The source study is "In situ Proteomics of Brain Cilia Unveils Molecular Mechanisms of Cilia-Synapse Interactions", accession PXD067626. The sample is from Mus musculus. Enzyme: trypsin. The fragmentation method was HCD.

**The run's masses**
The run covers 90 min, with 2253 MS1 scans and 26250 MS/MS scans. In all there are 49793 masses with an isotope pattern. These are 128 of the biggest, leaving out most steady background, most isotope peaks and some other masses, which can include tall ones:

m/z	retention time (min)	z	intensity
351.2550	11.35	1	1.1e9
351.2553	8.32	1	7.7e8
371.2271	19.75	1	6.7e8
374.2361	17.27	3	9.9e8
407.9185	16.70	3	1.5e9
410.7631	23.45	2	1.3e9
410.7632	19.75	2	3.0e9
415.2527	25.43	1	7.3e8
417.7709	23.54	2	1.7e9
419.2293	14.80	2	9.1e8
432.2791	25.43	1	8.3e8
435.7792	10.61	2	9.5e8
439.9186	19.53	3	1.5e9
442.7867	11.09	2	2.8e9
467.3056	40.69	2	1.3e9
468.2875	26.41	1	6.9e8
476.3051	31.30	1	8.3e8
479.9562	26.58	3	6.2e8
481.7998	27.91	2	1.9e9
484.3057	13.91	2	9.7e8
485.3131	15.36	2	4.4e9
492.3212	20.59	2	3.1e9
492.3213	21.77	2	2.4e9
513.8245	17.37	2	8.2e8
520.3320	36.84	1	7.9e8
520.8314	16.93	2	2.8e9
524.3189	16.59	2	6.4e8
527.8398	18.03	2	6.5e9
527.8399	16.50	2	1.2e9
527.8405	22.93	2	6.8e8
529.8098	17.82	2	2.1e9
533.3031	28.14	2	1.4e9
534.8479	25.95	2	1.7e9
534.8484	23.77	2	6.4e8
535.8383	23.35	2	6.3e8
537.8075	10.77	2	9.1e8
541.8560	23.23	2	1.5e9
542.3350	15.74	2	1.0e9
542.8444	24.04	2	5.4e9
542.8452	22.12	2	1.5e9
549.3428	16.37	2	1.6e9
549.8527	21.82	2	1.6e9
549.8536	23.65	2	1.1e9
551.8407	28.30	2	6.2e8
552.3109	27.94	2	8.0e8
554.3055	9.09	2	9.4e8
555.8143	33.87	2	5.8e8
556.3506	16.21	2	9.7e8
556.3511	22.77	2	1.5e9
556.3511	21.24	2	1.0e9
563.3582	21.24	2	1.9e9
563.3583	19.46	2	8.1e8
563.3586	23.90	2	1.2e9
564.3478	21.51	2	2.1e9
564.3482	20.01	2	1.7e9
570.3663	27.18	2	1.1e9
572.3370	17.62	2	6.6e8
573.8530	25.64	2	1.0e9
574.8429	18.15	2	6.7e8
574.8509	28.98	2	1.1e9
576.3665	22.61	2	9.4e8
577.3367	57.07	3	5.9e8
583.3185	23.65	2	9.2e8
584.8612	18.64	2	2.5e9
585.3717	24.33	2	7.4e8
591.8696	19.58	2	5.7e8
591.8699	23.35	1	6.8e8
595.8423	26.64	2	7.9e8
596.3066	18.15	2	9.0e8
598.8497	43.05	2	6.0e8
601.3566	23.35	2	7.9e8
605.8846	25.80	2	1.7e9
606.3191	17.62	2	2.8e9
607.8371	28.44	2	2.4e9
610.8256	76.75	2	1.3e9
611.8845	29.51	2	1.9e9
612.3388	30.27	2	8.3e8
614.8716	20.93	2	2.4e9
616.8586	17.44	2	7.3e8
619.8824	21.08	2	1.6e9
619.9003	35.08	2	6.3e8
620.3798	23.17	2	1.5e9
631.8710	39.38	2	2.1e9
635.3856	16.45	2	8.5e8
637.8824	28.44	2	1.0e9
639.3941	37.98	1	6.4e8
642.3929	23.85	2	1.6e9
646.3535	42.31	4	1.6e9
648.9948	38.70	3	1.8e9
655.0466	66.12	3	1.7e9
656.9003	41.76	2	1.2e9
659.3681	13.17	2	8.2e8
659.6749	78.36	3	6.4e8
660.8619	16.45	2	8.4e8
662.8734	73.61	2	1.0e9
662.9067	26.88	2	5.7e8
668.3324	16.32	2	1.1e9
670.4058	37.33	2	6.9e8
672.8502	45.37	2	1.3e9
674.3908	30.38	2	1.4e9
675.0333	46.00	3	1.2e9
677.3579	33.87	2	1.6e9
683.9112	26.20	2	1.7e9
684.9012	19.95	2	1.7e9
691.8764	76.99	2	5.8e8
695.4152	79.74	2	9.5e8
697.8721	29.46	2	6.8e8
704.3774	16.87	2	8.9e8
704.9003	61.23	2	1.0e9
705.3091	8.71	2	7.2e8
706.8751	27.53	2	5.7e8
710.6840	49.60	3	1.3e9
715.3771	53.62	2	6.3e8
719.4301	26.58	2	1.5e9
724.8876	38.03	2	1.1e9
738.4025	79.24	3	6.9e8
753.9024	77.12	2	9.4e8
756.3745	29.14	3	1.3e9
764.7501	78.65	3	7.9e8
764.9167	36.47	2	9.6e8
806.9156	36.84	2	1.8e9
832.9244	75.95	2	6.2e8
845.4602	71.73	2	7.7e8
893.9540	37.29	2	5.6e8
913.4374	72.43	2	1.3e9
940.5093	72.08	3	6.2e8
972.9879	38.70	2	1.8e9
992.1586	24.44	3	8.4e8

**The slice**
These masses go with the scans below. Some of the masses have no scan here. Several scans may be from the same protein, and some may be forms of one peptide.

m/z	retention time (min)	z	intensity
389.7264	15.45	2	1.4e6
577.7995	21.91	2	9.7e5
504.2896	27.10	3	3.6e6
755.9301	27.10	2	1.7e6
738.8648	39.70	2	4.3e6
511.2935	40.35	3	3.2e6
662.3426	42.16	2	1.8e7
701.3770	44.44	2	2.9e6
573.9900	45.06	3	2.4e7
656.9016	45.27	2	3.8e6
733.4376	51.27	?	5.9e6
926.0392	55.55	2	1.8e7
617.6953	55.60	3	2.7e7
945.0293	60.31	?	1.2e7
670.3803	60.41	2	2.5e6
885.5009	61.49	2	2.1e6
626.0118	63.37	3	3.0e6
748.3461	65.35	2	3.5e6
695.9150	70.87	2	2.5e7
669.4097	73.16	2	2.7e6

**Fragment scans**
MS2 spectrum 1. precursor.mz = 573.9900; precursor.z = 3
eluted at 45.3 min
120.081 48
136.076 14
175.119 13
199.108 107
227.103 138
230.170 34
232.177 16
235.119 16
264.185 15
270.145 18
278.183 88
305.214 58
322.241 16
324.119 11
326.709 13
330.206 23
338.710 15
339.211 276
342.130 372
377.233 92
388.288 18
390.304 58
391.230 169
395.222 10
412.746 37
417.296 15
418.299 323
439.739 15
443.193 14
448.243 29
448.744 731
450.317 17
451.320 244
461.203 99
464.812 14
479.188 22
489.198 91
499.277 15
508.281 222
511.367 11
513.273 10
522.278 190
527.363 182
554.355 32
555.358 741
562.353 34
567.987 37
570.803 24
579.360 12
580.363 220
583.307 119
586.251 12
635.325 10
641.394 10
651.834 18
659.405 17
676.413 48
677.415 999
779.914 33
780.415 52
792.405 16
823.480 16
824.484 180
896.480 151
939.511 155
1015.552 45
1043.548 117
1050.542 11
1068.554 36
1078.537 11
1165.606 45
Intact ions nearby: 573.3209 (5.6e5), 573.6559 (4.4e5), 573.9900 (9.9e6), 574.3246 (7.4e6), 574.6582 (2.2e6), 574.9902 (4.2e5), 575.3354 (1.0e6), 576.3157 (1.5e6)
Fragment matches: y1 +K[TMTpro] (451.320); y2 +E (580.363); y3 +P (677.415); y3++ (339.211); y4 +F (824.484); y4++ (412.746); y5 +D (939.511); y6 +E (1068.554); y7 +P (1165.606); y7++ (583.307); y8++ +H (651.834); b1 +[TMTpro]-L (418.299); b2 +H (555.358); b2++ (278.183); b3++ +P (326.709); b4++ +E (391.230); b5 +D (896.480); b5++ (448.744); b6 +F (1043.548); b6++ (522.278); b7++ +P (570.803); b8++ +E (635.325); y2-H2O (562.353); y3-H2O (659.405); y3-H2O++ (330.206); y6-H2O (1050.542); b5-H2O++ (439.739); b6-H2O++ (513.273); a1 (390.304); a2 (527.363); a6 (1015.552); precursor-H2O+++ (567.987); PE-CO internal (199.108); PE internal (227.103); HP internal (235.119); PED-H2O internal (324.119); PED internal (342.130); HPED internal (479.188); PEDF internal (489.198); PEDFP internal (586.251); imm F (120.081); tag ion (305.214)
What it could be:
- [TMTpro]-LHPEDFPEK[TMTpro] [99%]
Source protein: NADH dehydrogenase [ubiquinone] 1 subunit C2 (Ndufc2, Q9CQ54)

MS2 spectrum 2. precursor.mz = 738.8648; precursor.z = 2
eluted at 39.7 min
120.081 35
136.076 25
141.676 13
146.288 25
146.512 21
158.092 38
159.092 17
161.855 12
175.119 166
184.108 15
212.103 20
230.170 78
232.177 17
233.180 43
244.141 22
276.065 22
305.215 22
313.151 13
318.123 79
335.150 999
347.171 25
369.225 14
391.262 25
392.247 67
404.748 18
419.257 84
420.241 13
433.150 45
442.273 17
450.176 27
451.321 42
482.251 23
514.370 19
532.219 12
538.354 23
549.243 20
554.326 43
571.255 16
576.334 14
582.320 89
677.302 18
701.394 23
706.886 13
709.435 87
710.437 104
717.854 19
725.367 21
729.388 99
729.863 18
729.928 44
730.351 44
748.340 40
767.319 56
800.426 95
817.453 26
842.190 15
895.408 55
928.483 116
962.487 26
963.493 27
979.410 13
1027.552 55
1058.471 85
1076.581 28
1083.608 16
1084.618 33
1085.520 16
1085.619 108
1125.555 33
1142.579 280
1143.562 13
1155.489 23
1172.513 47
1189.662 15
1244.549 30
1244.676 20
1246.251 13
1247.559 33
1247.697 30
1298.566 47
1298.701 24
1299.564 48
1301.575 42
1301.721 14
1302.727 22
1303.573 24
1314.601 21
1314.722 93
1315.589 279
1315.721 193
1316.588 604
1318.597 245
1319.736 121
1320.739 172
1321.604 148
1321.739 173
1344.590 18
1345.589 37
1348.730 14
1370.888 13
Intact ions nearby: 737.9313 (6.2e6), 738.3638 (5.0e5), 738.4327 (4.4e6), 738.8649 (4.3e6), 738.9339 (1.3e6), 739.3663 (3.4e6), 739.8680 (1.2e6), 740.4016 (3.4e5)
Fragment matches: y1 +R (175.119); y2 +C[Carbamidomethyl] (335.150); y3 +D (450.176); y4 +V (549.243); y5 +Q (677.302); y6 +A (748.340); y7 +F (895.408); y8 +Y (1058.471); b1 +[TMTpro]-N (419.257); b2 +Y (582.320); b3 +F (729.388); b4 +A (800.426); b5 +Q (928.483); b6 +V (1027.552); b7 +D (1142.579); y1-NH3 (158.092); y2-NH3 (318.123); y3-NH3 (433.150); y4-NH3 (532.219); b7-NH3 (1125.555); a1 (391.262); a2 (554.326); a3 (701.394); precursor-H2O++ (729.863); precursor-NH3++ (730.351); DC[Carbamidomethyl] internal (276.065); FAQ internal (347.171); imm F (120.081); imm Y (136.076); tag ion (305.215)
What it could be:
- [TMTpro]-NYFAQVDC[Carbamidomethyl]R [99%]
Source protein: Anaphase-promoting complex subunit 5 (Anapc5, Q8BTZ4)

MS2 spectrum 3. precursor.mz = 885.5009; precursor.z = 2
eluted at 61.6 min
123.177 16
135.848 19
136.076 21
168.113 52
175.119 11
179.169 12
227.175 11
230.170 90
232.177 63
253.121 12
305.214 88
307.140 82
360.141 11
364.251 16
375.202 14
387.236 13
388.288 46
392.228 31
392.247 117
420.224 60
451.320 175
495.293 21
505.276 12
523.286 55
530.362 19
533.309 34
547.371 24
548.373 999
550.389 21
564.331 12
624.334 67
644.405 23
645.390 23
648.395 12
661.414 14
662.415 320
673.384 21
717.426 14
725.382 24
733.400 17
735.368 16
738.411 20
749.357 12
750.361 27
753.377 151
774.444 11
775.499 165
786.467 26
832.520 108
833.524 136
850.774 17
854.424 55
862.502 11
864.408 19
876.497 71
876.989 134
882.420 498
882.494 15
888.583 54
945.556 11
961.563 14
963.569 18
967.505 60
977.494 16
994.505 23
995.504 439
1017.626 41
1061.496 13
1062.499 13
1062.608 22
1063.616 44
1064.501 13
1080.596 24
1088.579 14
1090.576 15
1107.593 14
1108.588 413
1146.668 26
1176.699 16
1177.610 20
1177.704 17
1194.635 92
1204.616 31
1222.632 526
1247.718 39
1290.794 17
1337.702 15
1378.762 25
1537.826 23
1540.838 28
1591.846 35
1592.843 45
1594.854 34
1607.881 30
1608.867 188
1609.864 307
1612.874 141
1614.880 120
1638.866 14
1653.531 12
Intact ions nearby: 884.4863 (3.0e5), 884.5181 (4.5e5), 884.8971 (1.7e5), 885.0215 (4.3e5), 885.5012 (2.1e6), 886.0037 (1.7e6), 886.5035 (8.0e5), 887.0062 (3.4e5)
Fragment matches: y1 +K[TMTpro] (451.320); y2 +P (548.373); y3 +N (662.415); y4 +L (775.499); y5 +I (888.583); y6 +E (1017.626); y7 +E (1146.668); y8 +T (1247.718); y9 +M (1378.762); b1 +[TMTpro]-S (392.247); b2 +M (523.286); b3 +T (624.334); b4 +E (753.377); b5 +E (882.420); b6 +I (995.504); b7 +L (1108.588); b8 +N (1222.632); y2-H2O (530.362); y3-H2O (644.405); y3-NH3 (645.390); b2-H2O (505.276); b4-H2O (735.368); b5-H2O (864.408); b6-H2O (977.494); b7-H2O (1090.576); b8-H2O (1204.616); a1 (364.251); a2 (495.293); a4 (725.382); a5 (854.424); a6 (967.505); a7 (1080.596); a8 (1194.635); precursor-H2O++ (876.497); precursor-NH3++ (876.989); IL internal (227.175); TEE internal (360.141); tag ion (305.214)
What it could be:
- [TMTpro]-SMTEEILNPK[TMTpro] [99%]
Source protein: Ephexin-1 (Ngef, Q8CHT1)

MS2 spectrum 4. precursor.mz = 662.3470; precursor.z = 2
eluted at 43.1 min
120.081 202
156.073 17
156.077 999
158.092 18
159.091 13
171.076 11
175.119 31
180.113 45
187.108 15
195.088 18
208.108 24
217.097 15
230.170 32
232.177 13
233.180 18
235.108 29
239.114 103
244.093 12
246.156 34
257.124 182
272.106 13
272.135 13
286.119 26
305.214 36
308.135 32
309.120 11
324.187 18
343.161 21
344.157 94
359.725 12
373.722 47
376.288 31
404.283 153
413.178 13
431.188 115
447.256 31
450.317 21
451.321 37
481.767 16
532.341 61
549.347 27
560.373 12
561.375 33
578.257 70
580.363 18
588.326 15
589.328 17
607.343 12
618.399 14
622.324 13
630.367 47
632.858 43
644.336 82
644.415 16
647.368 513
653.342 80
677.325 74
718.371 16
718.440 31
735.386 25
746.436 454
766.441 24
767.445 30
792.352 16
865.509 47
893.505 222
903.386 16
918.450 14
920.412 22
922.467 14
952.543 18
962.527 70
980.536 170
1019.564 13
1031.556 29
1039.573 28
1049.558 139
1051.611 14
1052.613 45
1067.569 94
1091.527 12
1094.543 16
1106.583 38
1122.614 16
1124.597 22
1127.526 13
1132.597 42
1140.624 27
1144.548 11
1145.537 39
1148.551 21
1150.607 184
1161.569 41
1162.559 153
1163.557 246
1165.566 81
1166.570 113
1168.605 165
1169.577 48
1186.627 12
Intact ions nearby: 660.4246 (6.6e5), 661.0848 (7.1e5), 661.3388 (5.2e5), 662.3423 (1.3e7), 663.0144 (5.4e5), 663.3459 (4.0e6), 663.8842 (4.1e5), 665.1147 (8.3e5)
Fragment matches: y1 +H (156.077); y2 +T (257.124); y3 +S (344.157); y4 +S (431.188); y5 +F (578.257); y6 +V (677.325); y7 +D (792.352); y8 +Q (920.412); b1 +[TMTpro]-V (404.283); b2 +Q (532.341); b3 +D (647.368); b4 +V (746.436); b5 +F (893.505); b6 +S (980.536); b7 +S (1067.569); y2-H2O (239.114); y4-H2O (413.178); y8-NH3 (903.386); b6-H2O (962.527); b7-H2O (1049.558); b8-H2O (1150.607); a1 (376.288); a4 (718.440); a5 (865.509); a6 (952.543); a7 (1039.573); precursor-H2O++ (653.342); FS-H2O internal (217.097); FS internal (235.108); QD internal (244.093); QDV internal (343.161); imm F (120.081); tag ion (305.214)
What it could be:
- [TMTpro]-VQDVFSSTH [99%]
Source protein: Anaphase-promoting complex subunit 5 (Anapc5, Q8BTZ4)

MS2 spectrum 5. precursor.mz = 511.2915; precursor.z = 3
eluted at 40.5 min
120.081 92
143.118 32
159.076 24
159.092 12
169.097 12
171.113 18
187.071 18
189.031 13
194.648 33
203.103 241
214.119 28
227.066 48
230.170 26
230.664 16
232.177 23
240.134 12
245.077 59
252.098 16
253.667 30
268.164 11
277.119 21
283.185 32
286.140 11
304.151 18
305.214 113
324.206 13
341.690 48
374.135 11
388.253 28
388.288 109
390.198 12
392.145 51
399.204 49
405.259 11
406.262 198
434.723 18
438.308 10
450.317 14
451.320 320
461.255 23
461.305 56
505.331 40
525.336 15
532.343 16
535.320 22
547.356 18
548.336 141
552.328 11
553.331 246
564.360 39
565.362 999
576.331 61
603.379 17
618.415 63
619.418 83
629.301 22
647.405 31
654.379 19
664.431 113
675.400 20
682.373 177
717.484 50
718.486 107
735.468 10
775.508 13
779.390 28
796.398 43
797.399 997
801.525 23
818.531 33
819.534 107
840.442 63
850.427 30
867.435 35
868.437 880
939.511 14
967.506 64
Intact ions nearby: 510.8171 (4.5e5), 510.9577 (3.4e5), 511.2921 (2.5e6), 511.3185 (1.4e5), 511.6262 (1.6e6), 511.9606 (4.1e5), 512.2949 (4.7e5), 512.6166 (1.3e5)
Fragment matches: y1 +K[TMTpro] (451.320); y2 +N (565.362); y2++ (283.185); y3 +V (664.431); y4 +A (735.468); b1 +[TMTpro]-T (406.262); b2 +F (553.331); b3 +E (682.373); b4 +D (797.399); b5 +A (868.437); b6 +V (967.506); y2-H2O (547.356); y2-NH3 (548.336); y3-NH3 (647.405); y3-NH3++ (324.206); b2-H2O (535.320); b4-H2O (779.390); b5-H2O (850.427); a2 (525.336); a3 (654.379); a5 (840.442); a6 (939.511); AV-CO internal (143.118); DA-CO internal (159.076); AV internal (171.113); DA internal (187.071); VN internal (214.119); ED-H2O internal (227.066); ED internal (245.077); FE internal (277.119); DAV internal (286.140); FED-H2O internal (374.135); FED internal (392.145); imm F (120.081); tag ion (305.214)
What it could be:
- [TMTpro]-TFEDAVNK[TMTpro] [99%]
Source protein: NAD-dependent malic enzyme, mitochondrial (Me2, Q99KE1)

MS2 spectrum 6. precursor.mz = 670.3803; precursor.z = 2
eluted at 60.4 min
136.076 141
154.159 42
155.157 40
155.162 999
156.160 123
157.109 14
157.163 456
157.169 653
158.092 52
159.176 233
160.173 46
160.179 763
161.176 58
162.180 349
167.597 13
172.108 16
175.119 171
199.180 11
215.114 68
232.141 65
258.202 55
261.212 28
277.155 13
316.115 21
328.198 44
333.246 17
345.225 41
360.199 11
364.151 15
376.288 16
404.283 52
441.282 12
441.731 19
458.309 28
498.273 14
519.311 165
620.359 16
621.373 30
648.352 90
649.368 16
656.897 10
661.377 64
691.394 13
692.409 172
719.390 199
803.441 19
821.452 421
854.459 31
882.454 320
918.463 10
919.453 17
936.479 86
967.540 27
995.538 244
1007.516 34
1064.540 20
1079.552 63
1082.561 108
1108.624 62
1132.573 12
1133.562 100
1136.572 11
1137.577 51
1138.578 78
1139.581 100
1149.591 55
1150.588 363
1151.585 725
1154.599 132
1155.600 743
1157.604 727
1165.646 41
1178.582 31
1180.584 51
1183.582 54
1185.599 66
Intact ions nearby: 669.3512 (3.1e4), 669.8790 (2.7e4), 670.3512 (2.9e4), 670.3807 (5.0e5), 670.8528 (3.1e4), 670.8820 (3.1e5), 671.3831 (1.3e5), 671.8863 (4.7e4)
Fragment matches: -
What it could be: unidentified

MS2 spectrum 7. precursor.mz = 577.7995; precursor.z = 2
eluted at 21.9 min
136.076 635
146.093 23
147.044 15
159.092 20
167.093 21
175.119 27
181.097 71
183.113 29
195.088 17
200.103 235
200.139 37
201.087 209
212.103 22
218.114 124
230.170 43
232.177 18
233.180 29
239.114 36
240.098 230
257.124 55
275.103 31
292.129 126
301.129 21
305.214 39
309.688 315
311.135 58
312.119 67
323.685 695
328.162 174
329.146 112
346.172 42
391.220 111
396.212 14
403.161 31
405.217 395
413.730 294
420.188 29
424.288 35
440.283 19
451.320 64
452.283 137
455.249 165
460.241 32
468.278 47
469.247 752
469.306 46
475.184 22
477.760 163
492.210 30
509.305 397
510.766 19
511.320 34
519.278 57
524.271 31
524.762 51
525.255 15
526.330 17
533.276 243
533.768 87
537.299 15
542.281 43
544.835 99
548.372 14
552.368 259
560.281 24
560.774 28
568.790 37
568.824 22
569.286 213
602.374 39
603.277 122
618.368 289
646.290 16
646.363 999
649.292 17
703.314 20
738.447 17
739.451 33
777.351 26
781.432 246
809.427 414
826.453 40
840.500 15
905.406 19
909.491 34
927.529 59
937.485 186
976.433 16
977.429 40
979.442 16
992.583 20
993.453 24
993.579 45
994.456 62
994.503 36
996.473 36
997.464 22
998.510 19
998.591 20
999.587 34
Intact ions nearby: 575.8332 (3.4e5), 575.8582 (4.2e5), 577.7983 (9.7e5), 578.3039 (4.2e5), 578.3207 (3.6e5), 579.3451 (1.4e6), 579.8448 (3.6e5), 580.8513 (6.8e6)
Fragment matches: y2 +QA (218.114); y3 +Q (346.172); y5 +HY (646.290); y6 +G (703.314); b1 +[TMTpro]-F (452.283); b2 +G (509.305); b3 +H (646.363); b4 +Y (809.427); b4++ (405.217); b5 +Q (937.485); b5++ (469.247); b6++ +Q (533.276); y2-H2O (200.103); y2-NH3 (201.087); y3-H2O (328.162); y3-NH3 (329.146); y4-NH3 (492.210); b4-H2O++ (396.212); b5-H2O++ (460.241); b6-H2O++ (524.271); b6-NH3++ (524.762); a1 (424.288); a3 (618.368); a4 (781.432); a5 (909.491); precursor-H2O++ (568.790); precursor-NH3++ (569.286); GH-CO internal (167.093); GH internal (195.088); QQ internal (257.124); YQ internal (292.129); HY internal (301.129); YQQ internal (420.188); imm Y (136.076); tag ion (305.214)
What it could be:
- [TMTpro]-FGHYQQA [98%]
Source protein: Anaphase-promoting complex subunit 5 (Anapc5, Q8BTZ4)

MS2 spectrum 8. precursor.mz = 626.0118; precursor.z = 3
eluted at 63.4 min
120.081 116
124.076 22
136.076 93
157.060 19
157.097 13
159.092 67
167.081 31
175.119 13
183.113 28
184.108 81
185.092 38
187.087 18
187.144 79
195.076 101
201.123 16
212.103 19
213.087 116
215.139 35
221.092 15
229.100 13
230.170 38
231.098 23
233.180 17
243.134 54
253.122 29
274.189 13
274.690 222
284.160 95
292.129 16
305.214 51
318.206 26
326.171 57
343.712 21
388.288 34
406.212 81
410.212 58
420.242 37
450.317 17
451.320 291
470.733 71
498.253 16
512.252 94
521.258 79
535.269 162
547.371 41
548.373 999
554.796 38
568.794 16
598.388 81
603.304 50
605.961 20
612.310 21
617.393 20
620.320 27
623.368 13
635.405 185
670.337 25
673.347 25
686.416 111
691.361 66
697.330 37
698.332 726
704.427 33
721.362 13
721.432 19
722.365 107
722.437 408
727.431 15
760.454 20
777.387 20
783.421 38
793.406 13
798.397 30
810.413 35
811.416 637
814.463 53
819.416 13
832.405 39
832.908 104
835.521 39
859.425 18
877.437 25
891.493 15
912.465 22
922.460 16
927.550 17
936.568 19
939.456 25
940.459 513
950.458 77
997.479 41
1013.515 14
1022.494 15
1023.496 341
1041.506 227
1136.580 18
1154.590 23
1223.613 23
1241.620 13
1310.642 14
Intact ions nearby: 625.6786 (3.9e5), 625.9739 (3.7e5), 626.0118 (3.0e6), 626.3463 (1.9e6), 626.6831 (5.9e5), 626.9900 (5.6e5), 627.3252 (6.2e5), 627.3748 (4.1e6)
Fragment matches: y1 +K[TMTpro] (451.320); y2 +P (548.373); y2++ (274.690); y3 +S (635.405); y3++ (318.206); y4 +S (722.437); y5 +L (835.521); y6 +T (936.568); b1 +[TMTpro]-D (420.242); b2 +D (535.269); b3 +Y (698.332); b4 +L (811.416); b5 +E (940.459); b6 +T (1041.506); b7 +L (1154.590); b8 +S (1241.620); y3-H2O (617.393); y4-H2O (704.427); b4-H2O (793.406); b6-H2O (1023.496); b7-H2O (1136.580); b8-H2O (1223.613); b9-H2O (1310.642); a3 (670.337); a4 (783.421); a5 (912.465); a6 (1013.515); SP-CO internal (157.097); SP-H2O internal (167.081); LS-H2O internal (183.113); SP internal (185.092); TL-CO internal (187.144); LS internal (201.123); ET-H2O internal (213.087); TL internal (215.139); ET internal (231.098); LE internal (243.134); imm Y (136.076); tag ion (305.214)
What it could be:
- [TMTpro]-DDYLETLSSPK[TMTpro] [99%]
Source protein: SH3-containing GRB2-like protein 3-interacting protein 1 (Sgip1, Q8VD37)

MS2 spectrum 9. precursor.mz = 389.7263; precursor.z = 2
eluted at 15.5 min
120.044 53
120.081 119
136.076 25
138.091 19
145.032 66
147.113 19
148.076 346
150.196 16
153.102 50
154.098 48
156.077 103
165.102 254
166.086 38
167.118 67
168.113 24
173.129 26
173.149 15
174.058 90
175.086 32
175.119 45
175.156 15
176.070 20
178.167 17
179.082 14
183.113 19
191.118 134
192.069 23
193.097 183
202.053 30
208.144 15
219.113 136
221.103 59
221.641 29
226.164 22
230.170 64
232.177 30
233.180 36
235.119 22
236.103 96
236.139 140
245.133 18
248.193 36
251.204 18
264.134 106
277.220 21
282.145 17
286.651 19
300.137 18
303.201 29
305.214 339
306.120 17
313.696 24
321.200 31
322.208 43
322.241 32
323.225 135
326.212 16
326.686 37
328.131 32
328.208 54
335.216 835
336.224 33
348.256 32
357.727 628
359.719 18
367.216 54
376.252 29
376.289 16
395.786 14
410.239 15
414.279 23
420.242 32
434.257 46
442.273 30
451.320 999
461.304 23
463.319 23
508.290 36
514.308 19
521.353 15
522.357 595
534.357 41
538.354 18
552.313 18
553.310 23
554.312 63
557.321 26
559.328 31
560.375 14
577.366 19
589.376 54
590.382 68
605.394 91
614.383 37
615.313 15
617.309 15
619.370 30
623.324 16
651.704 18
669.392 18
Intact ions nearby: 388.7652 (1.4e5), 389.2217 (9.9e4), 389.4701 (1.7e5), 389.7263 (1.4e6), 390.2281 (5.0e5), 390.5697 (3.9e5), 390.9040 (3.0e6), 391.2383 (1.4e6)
Fragment matches: -
What it could be: none found

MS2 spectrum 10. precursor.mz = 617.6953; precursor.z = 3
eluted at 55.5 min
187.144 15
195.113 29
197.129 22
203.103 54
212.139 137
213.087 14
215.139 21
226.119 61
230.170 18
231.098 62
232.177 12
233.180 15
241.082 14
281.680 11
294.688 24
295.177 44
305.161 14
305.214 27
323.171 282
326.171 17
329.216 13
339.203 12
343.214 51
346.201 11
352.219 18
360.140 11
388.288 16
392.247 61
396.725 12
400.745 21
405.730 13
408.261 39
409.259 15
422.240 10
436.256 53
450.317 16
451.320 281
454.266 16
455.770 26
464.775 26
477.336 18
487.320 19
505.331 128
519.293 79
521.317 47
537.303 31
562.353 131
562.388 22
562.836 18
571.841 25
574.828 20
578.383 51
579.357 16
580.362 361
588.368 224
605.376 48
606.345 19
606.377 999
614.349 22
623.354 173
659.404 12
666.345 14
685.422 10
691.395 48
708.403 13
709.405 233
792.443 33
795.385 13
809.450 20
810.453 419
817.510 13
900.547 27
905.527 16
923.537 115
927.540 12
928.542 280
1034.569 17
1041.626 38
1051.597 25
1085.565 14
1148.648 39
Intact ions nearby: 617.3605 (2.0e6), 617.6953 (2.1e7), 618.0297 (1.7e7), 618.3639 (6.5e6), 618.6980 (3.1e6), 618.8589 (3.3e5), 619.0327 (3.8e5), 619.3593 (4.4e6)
Fragment matches: y1 +K[TMTpro] (451.320); y2 +E (580.362); y3 +E (709.405); y4 +T (810.453); y4++ (405.730); y5 +I (923.537); y6 +Q (1051.597); y7 +P (1148.648); y7++ (574.828); y8++ +P (623.354); b1 +[TMTpro]-S (392.247); b2 +L (505.331); b3 +T (606.377); b6 +PPQ (928.542); b7 +I (1041.626); y2-H2O (562.353); y2-H2O++ (281.680); y3-H2O (691.395); y3-H2O++ (346.201); y4-H2O (792.443); y4-H2O++ (396.725); y5-H2O (905.527); y6-NH3 (1034.569); y8-H2O++ (614.349); b2-H2O (487.320); b3-H2O (588.368); b4-H2O (685.422); a2 (477.336); a3 (578.383); a6 (900.547); LT-CO internal (187.144); PP internal (195.113); LT-H2O internal (197.129); TE-CO internal (203.103); TE-H2O internal (213.087); LT internal (215.139); PQ internal (226.119); TE internal (231.098); PPQ internal (323.171); PQI internal (339.203); TEE internal (360.140); PPQI internal (436.256); PPQIT internal (537.303); PPQITE internal (666.345); tag ion (305.214)
What it could be:
- [TMTpro]-SLTPPQITEEK[TMTpro] [99%]
Source protein: NAD-dependent malic enzyme, mitochondrial (Me2, Q99KE1)

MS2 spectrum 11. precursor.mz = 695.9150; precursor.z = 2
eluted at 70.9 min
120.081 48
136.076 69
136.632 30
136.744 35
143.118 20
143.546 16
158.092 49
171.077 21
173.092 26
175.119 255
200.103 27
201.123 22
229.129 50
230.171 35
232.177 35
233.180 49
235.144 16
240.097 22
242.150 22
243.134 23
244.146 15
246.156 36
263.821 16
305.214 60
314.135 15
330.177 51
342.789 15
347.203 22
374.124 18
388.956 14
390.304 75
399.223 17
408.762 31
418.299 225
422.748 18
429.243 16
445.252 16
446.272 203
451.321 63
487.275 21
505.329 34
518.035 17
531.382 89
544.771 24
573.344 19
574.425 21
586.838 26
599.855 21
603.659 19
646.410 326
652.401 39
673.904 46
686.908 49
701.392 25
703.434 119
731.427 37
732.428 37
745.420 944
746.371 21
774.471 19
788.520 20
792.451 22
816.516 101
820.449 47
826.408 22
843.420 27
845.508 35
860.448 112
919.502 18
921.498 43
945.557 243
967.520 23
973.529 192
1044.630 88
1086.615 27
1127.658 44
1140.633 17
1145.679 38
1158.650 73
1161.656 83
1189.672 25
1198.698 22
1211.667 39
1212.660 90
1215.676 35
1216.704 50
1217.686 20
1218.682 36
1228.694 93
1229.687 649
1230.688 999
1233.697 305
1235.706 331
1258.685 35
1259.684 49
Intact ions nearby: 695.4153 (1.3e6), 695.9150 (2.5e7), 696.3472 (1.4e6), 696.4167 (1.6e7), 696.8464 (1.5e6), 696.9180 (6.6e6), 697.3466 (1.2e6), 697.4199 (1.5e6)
Fragment matches: y1 +R (175.119); y2 +A (246.156); y3 +T (347.203); y4 +V (446.272); y7 +GLE (745.420); y8 +D (860.448); y9 +L (973.529); y9++ (487.275); b1 +[TMTpro]-L (418.299); b2 +L (531.382); b3 +D (646.410); b4 +G (703.434); b5 +L (816.516); b6 +E (945.557); b7 +V (1044.630); b8 +T (1145.679); b9 +A (1216.704); y1-NH3 (158.092); y2-NH3 (229.129); y3-NH3 (330.177); y4-NH3 (429.243); y8-NH3 (843.420); b8-H2O (1127.658); b9-H2O (1198.698); a1 (390.304); a5 (788.520); precursor-H2O++ (686.908); TA internal (173.092); VT internal (201.123); LE internal (243.134); LDGL internal (399.223); tag ion (305.214)
What it could be:
- [TMTpro]-LLDGLEVTAR [99%]
Source protein: Striatin-interacting protein 1 (Strip1, Q8C079)

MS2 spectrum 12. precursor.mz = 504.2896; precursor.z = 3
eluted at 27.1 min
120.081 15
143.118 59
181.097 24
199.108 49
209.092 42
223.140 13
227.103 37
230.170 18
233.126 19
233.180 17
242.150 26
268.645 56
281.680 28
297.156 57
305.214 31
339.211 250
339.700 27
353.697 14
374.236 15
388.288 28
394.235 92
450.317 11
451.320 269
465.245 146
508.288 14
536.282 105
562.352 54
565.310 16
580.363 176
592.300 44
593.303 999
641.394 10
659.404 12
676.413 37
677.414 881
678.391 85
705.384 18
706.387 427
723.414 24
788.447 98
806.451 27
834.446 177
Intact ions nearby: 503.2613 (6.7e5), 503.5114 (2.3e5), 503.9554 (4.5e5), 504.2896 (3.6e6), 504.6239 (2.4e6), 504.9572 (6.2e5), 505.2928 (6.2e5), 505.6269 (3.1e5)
Fragment matches: y1 +K[TMTpro] (451.320); y2 +E (580.363); y3 +P (677.414); y3++ (339.211); b1 +[TMTpro]-C[Carbamidomethyl] (465.245); b2 +A (536.282); b3 +G (593.303); b4 +I (706.387); b5 +Q (834.446); y2-H2O (562.352); y2-H2O++ (281.680); y3-H2O (659.404); y4-NH3 (788.447); y4-H2O++ (394.235); a2 (508.288); a3 (565.310); a4 (678.391); a5 (806.451); PE-CO internal (199.108); PE-H2O internal (209.092); PE internal (227.103); IQ internal (242.150); tag ion (305.214)
What it could be:
- [TMTpro]-C[Carbamidomethyl]AGIQPEK[TMTpro] [99%]
Source protein: NAD-dependent malic enzyme, mitochondrial (Me2, Q99KE1)

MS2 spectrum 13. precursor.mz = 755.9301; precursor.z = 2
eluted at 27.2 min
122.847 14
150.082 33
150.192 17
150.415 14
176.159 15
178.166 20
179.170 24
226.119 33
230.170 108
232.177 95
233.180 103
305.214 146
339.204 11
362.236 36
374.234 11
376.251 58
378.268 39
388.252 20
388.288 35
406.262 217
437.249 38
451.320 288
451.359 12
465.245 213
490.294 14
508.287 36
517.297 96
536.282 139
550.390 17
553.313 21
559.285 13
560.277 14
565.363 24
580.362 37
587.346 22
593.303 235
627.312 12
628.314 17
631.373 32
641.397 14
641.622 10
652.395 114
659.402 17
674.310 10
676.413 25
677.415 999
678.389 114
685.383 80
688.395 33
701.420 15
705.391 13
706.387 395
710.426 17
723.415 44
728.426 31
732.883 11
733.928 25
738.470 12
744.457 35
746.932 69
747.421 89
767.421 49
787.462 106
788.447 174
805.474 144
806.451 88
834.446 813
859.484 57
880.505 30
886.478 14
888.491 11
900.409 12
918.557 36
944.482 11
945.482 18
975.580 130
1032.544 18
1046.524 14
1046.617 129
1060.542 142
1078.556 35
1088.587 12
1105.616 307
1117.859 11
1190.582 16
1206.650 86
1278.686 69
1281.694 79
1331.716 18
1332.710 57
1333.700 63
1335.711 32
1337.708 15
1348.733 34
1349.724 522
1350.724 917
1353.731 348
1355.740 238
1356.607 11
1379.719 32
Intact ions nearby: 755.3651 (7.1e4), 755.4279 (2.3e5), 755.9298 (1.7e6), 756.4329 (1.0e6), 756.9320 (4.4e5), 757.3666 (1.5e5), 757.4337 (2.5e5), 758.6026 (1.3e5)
The same neutral mass as scan 12, at another charge and at about the same time. Shared peaks include that scan's b1, b2, b3, b4, b5, y1, y2 and y3.
Fragment matches: y1 +K[TMTpro] (451.320); y2 +E (580.362); y3 +P (677.415); y4 +Q (805.474); y5 +I (918.557); y6 +G (975.580); y7 +A (1046.617); b1 +[TMTpro]-C[Carbamidomethyl] (465.245); b2 +A (536.282); b3 +G (593.303); b4 +I (706.387); b5 +Q (834.446); b7 +PE (1060.542); y3-H2O (659.402); y4-H2O (787.462); y4-NH3 (788.447); a1 (437.249); a2 (508.287); a4 (678.389); a5 (806.451); a7 (1032.544); precursor-H2O++ (746.932); precursor-NH3++ (747.421); QP internal (226.119); IQP internal (339.204); tag ion (305.214)
What it could be:
- [TMTpro]-C[Carbamidomethyl]AGIQPEK[TMTpro] [99%]
Source protein: NAD-dependent malic enzyme, mitochondrial (Me2, Q99KE1)

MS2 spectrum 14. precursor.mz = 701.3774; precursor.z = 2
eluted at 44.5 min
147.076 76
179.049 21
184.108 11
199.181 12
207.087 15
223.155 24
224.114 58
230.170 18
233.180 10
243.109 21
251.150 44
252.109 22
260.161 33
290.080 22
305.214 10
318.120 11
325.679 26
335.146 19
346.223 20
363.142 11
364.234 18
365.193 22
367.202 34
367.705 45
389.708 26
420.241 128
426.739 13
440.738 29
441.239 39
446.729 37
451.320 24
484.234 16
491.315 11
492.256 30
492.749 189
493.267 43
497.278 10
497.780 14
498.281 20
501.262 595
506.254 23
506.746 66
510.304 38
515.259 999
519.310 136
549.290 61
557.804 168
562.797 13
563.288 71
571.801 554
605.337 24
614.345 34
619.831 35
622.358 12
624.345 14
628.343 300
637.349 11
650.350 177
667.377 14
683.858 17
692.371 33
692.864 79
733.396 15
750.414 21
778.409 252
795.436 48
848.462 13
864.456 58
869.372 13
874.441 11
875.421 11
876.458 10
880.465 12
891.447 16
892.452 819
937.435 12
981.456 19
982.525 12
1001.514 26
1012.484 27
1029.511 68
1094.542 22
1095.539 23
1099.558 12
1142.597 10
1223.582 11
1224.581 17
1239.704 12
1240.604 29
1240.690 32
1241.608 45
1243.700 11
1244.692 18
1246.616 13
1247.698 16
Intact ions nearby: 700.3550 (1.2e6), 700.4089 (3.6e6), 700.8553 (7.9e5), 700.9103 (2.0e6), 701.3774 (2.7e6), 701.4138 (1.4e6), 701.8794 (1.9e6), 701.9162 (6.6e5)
Fragment matches: -
What it could be: none found

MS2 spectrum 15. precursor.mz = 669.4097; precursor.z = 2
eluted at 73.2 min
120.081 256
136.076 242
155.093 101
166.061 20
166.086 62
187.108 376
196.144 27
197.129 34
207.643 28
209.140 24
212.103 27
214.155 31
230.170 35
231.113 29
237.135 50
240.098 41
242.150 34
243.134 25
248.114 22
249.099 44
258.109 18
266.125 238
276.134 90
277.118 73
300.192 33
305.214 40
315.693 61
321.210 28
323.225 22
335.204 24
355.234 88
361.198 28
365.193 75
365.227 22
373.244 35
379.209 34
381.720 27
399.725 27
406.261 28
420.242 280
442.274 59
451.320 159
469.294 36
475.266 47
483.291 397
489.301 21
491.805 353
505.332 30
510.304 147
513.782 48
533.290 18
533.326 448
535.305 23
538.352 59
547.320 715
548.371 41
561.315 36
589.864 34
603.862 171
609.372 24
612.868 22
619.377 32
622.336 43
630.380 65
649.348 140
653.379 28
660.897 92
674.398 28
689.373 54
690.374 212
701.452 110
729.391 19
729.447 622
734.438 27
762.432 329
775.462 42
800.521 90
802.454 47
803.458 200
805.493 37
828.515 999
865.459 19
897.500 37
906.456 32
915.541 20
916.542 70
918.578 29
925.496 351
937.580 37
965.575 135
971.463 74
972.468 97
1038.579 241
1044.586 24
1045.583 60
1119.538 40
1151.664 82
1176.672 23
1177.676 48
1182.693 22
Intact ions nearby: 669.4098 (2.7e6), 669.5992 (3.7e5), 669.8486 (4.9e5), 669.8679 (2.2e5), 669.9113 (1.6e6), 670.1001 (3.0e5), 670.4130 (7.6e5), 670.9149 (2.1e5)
Fragment matches: y3 +QLL (373.244); y4 +H (510.304); y5 +V (609.372); y7 +PV (805.493); y8 +I (918.578); b1 +[TMTpro]-D (420.242); b2 +I (533.326); b3 +P (630.380); b4 +V (729.447); b5 +V (828.515); b6 +H (965.575); b6++ (483.291); b7++ +Q (547.320); b8++ +L (603.862); y3-H2O (355.234); a2 (505.332); a4 (701.452); a5 (800.521); a6 (937.580); precursor-NH3++ (660.897); PV internal (197.129); VH-CO internal (209.140); QL-CO internal (214.155); VH internal (237.135); QL internal (242.150); HQ internal (266.125); VHQ internal (365.193); HQL internal (379.209); PVVHQ internal (561.315); PVVHQL internal (674.398); tag ion (305.214)
What it could be:
- [TMTpro]-DIPVVHQLL [99%]
Source protein: Glycylpeptide N-tetradecanoyltransferase 1 (Nmt1, O70310)

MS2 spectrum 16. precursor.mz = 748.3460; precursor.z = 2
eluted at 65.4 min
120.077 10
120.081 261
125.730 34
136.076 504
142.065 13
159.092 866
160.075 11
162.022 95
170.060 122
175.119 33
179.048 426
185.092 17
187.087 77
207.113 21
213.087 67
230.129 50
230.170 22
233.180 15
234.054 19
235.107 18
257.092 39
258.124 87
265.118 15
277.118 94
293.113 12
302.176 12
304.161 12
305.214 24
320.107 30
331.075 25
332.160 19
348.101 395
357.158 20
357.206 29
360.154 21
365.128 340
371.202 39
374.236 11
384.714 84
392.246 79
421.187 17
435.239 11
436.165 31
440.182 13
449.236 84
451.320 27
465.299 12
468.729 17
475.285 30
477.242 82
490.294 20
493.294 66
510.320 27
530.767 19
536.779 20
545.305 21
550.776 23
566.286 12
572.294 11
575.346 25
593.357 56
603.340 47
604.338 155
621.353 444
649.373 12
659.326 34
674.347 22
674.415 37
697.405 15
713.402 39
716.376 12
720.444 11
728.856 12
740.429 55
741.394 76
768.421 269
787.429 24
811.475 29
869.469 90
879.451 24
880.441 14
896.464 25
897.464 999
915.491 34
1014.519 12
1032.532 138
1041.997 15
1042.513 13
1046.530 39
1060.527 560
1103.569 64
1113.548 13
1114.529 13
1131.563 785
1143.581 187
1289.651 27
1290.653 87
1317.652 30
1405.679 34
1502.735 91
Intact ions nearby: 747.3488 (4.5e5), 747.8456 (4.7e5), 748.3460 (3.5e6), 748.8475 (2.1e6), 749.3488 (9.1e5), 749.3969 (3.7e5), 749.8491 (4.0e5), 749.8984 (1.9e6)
Fragment matches: y1 +C[Carbamidomethyl] (179.048); y2 +W (365.128); y3 +A (436.165); b1 +[TMTpro]-S (392.246); b2 +T (493.294); b3 +Q (621.353); b4 +F (768.421); b5 +E (897.464); b6 +Y (1060.527); b7 +A (1131.563); b8 +W (1317.652); b2-H2O (475.285); b3-H2O (603.340); b5-H2O (879.451); b5-NH3 (880.441); b6-H2O (1042.513); b7-H2O (1113.548); b7-NH3 (1114.529); a2 (465.299); a3 (593.357); a4 (740.429); a5 (869.469); a6 (1032.532); a7 (1103.569); a8 (1289.651); YA-CO internal (207.113); AW-CO internal (230.129); YA internal (235.107); AW internal (258.124); EY-CO internal (265.118); FE internal (277.118); EY internal (293.113); YAW internal (421.187); FEY internal (440.182); imm F (120.081); imm Y (136.076); imm W (159.092); tag ion (305.214)
What it could be:
- [TMTpro]-STQFEYAWC[Carbamidomethyl] [99%]
Source protein: Mitochondrial fission 1 protein (Fis1, Q9CQ92)

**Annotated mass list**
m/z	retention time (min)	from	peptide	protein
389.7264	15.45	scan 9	unlabelled	-
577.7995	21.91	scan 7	[TMTpro]-FGHYQQA	Anapc5
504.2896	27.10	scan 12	[TMTpro]-C[Carbamidomethyl]AGIQPEK[TMTpro]	Me2
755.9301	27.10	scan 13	[TMTpro]-C[Carbamidomethyl]AGIQPEK[TMTpro]	Me2
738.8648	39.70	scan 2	[TMTpro]-NYFAQVDC[Carbamidomethyl]R	Anapc5
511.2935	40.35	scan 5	[TMTpro]-TFEDAVNK[TMTpro]	Me2
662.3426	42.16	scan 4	[TMTpro]-VQDVFSSTH	Anapc5
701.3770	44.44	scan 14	unlabelled	-
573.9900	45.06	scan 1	[TMTpro]-LHPEDFPEK[TMTpro]	Ndufc2
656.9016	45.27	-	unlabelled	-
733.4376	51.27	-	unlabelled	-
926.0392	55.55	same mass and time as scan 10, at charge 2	[TMTpro]-SLTPPQITEEK[TMTpro]	Me2
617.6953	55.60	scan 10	[TMTpro]-SLTPPQITEEK[TMTpro]	Me2
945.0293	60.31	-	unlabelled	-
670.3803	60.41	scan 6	unlabelled	-
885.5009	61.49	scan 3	[TMTpro]-SMTEEILNPK[TMTpro]	Ngef
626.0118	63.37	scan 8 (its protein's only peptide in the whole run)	[TMTpro]-DDYLETLSSPK[TMTpro]	Sgip1 (rests on one peptide)
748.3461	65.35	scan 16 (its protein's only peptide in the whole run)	[TMTpro]-STQFEYAWC[Carbamidomethyl]	Fis1 (rests on one peptide)
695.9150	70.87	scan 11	[TMTpro]-LLDGLEVTAR	Strip1
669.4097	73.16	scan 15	[TMTpro]-DIPVVHQLL	Nmt1

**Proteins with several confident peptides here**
- Scans 2, 4 and 7: 3 peptides of Anaphase-promoting complex subunit 5 (Anapc5, Q8BTZ4). These scans cover residues 249-257, 299-305 and 684-692 of its 740 residues.
- Scans 5, 10, 12 and 13: 3 peptides of NAD-dependent malic enzyme, mitochondrial (Me2, Q99KE1). These scans cover residues 190-197, 376-383 and 576-586 of its 589 residues.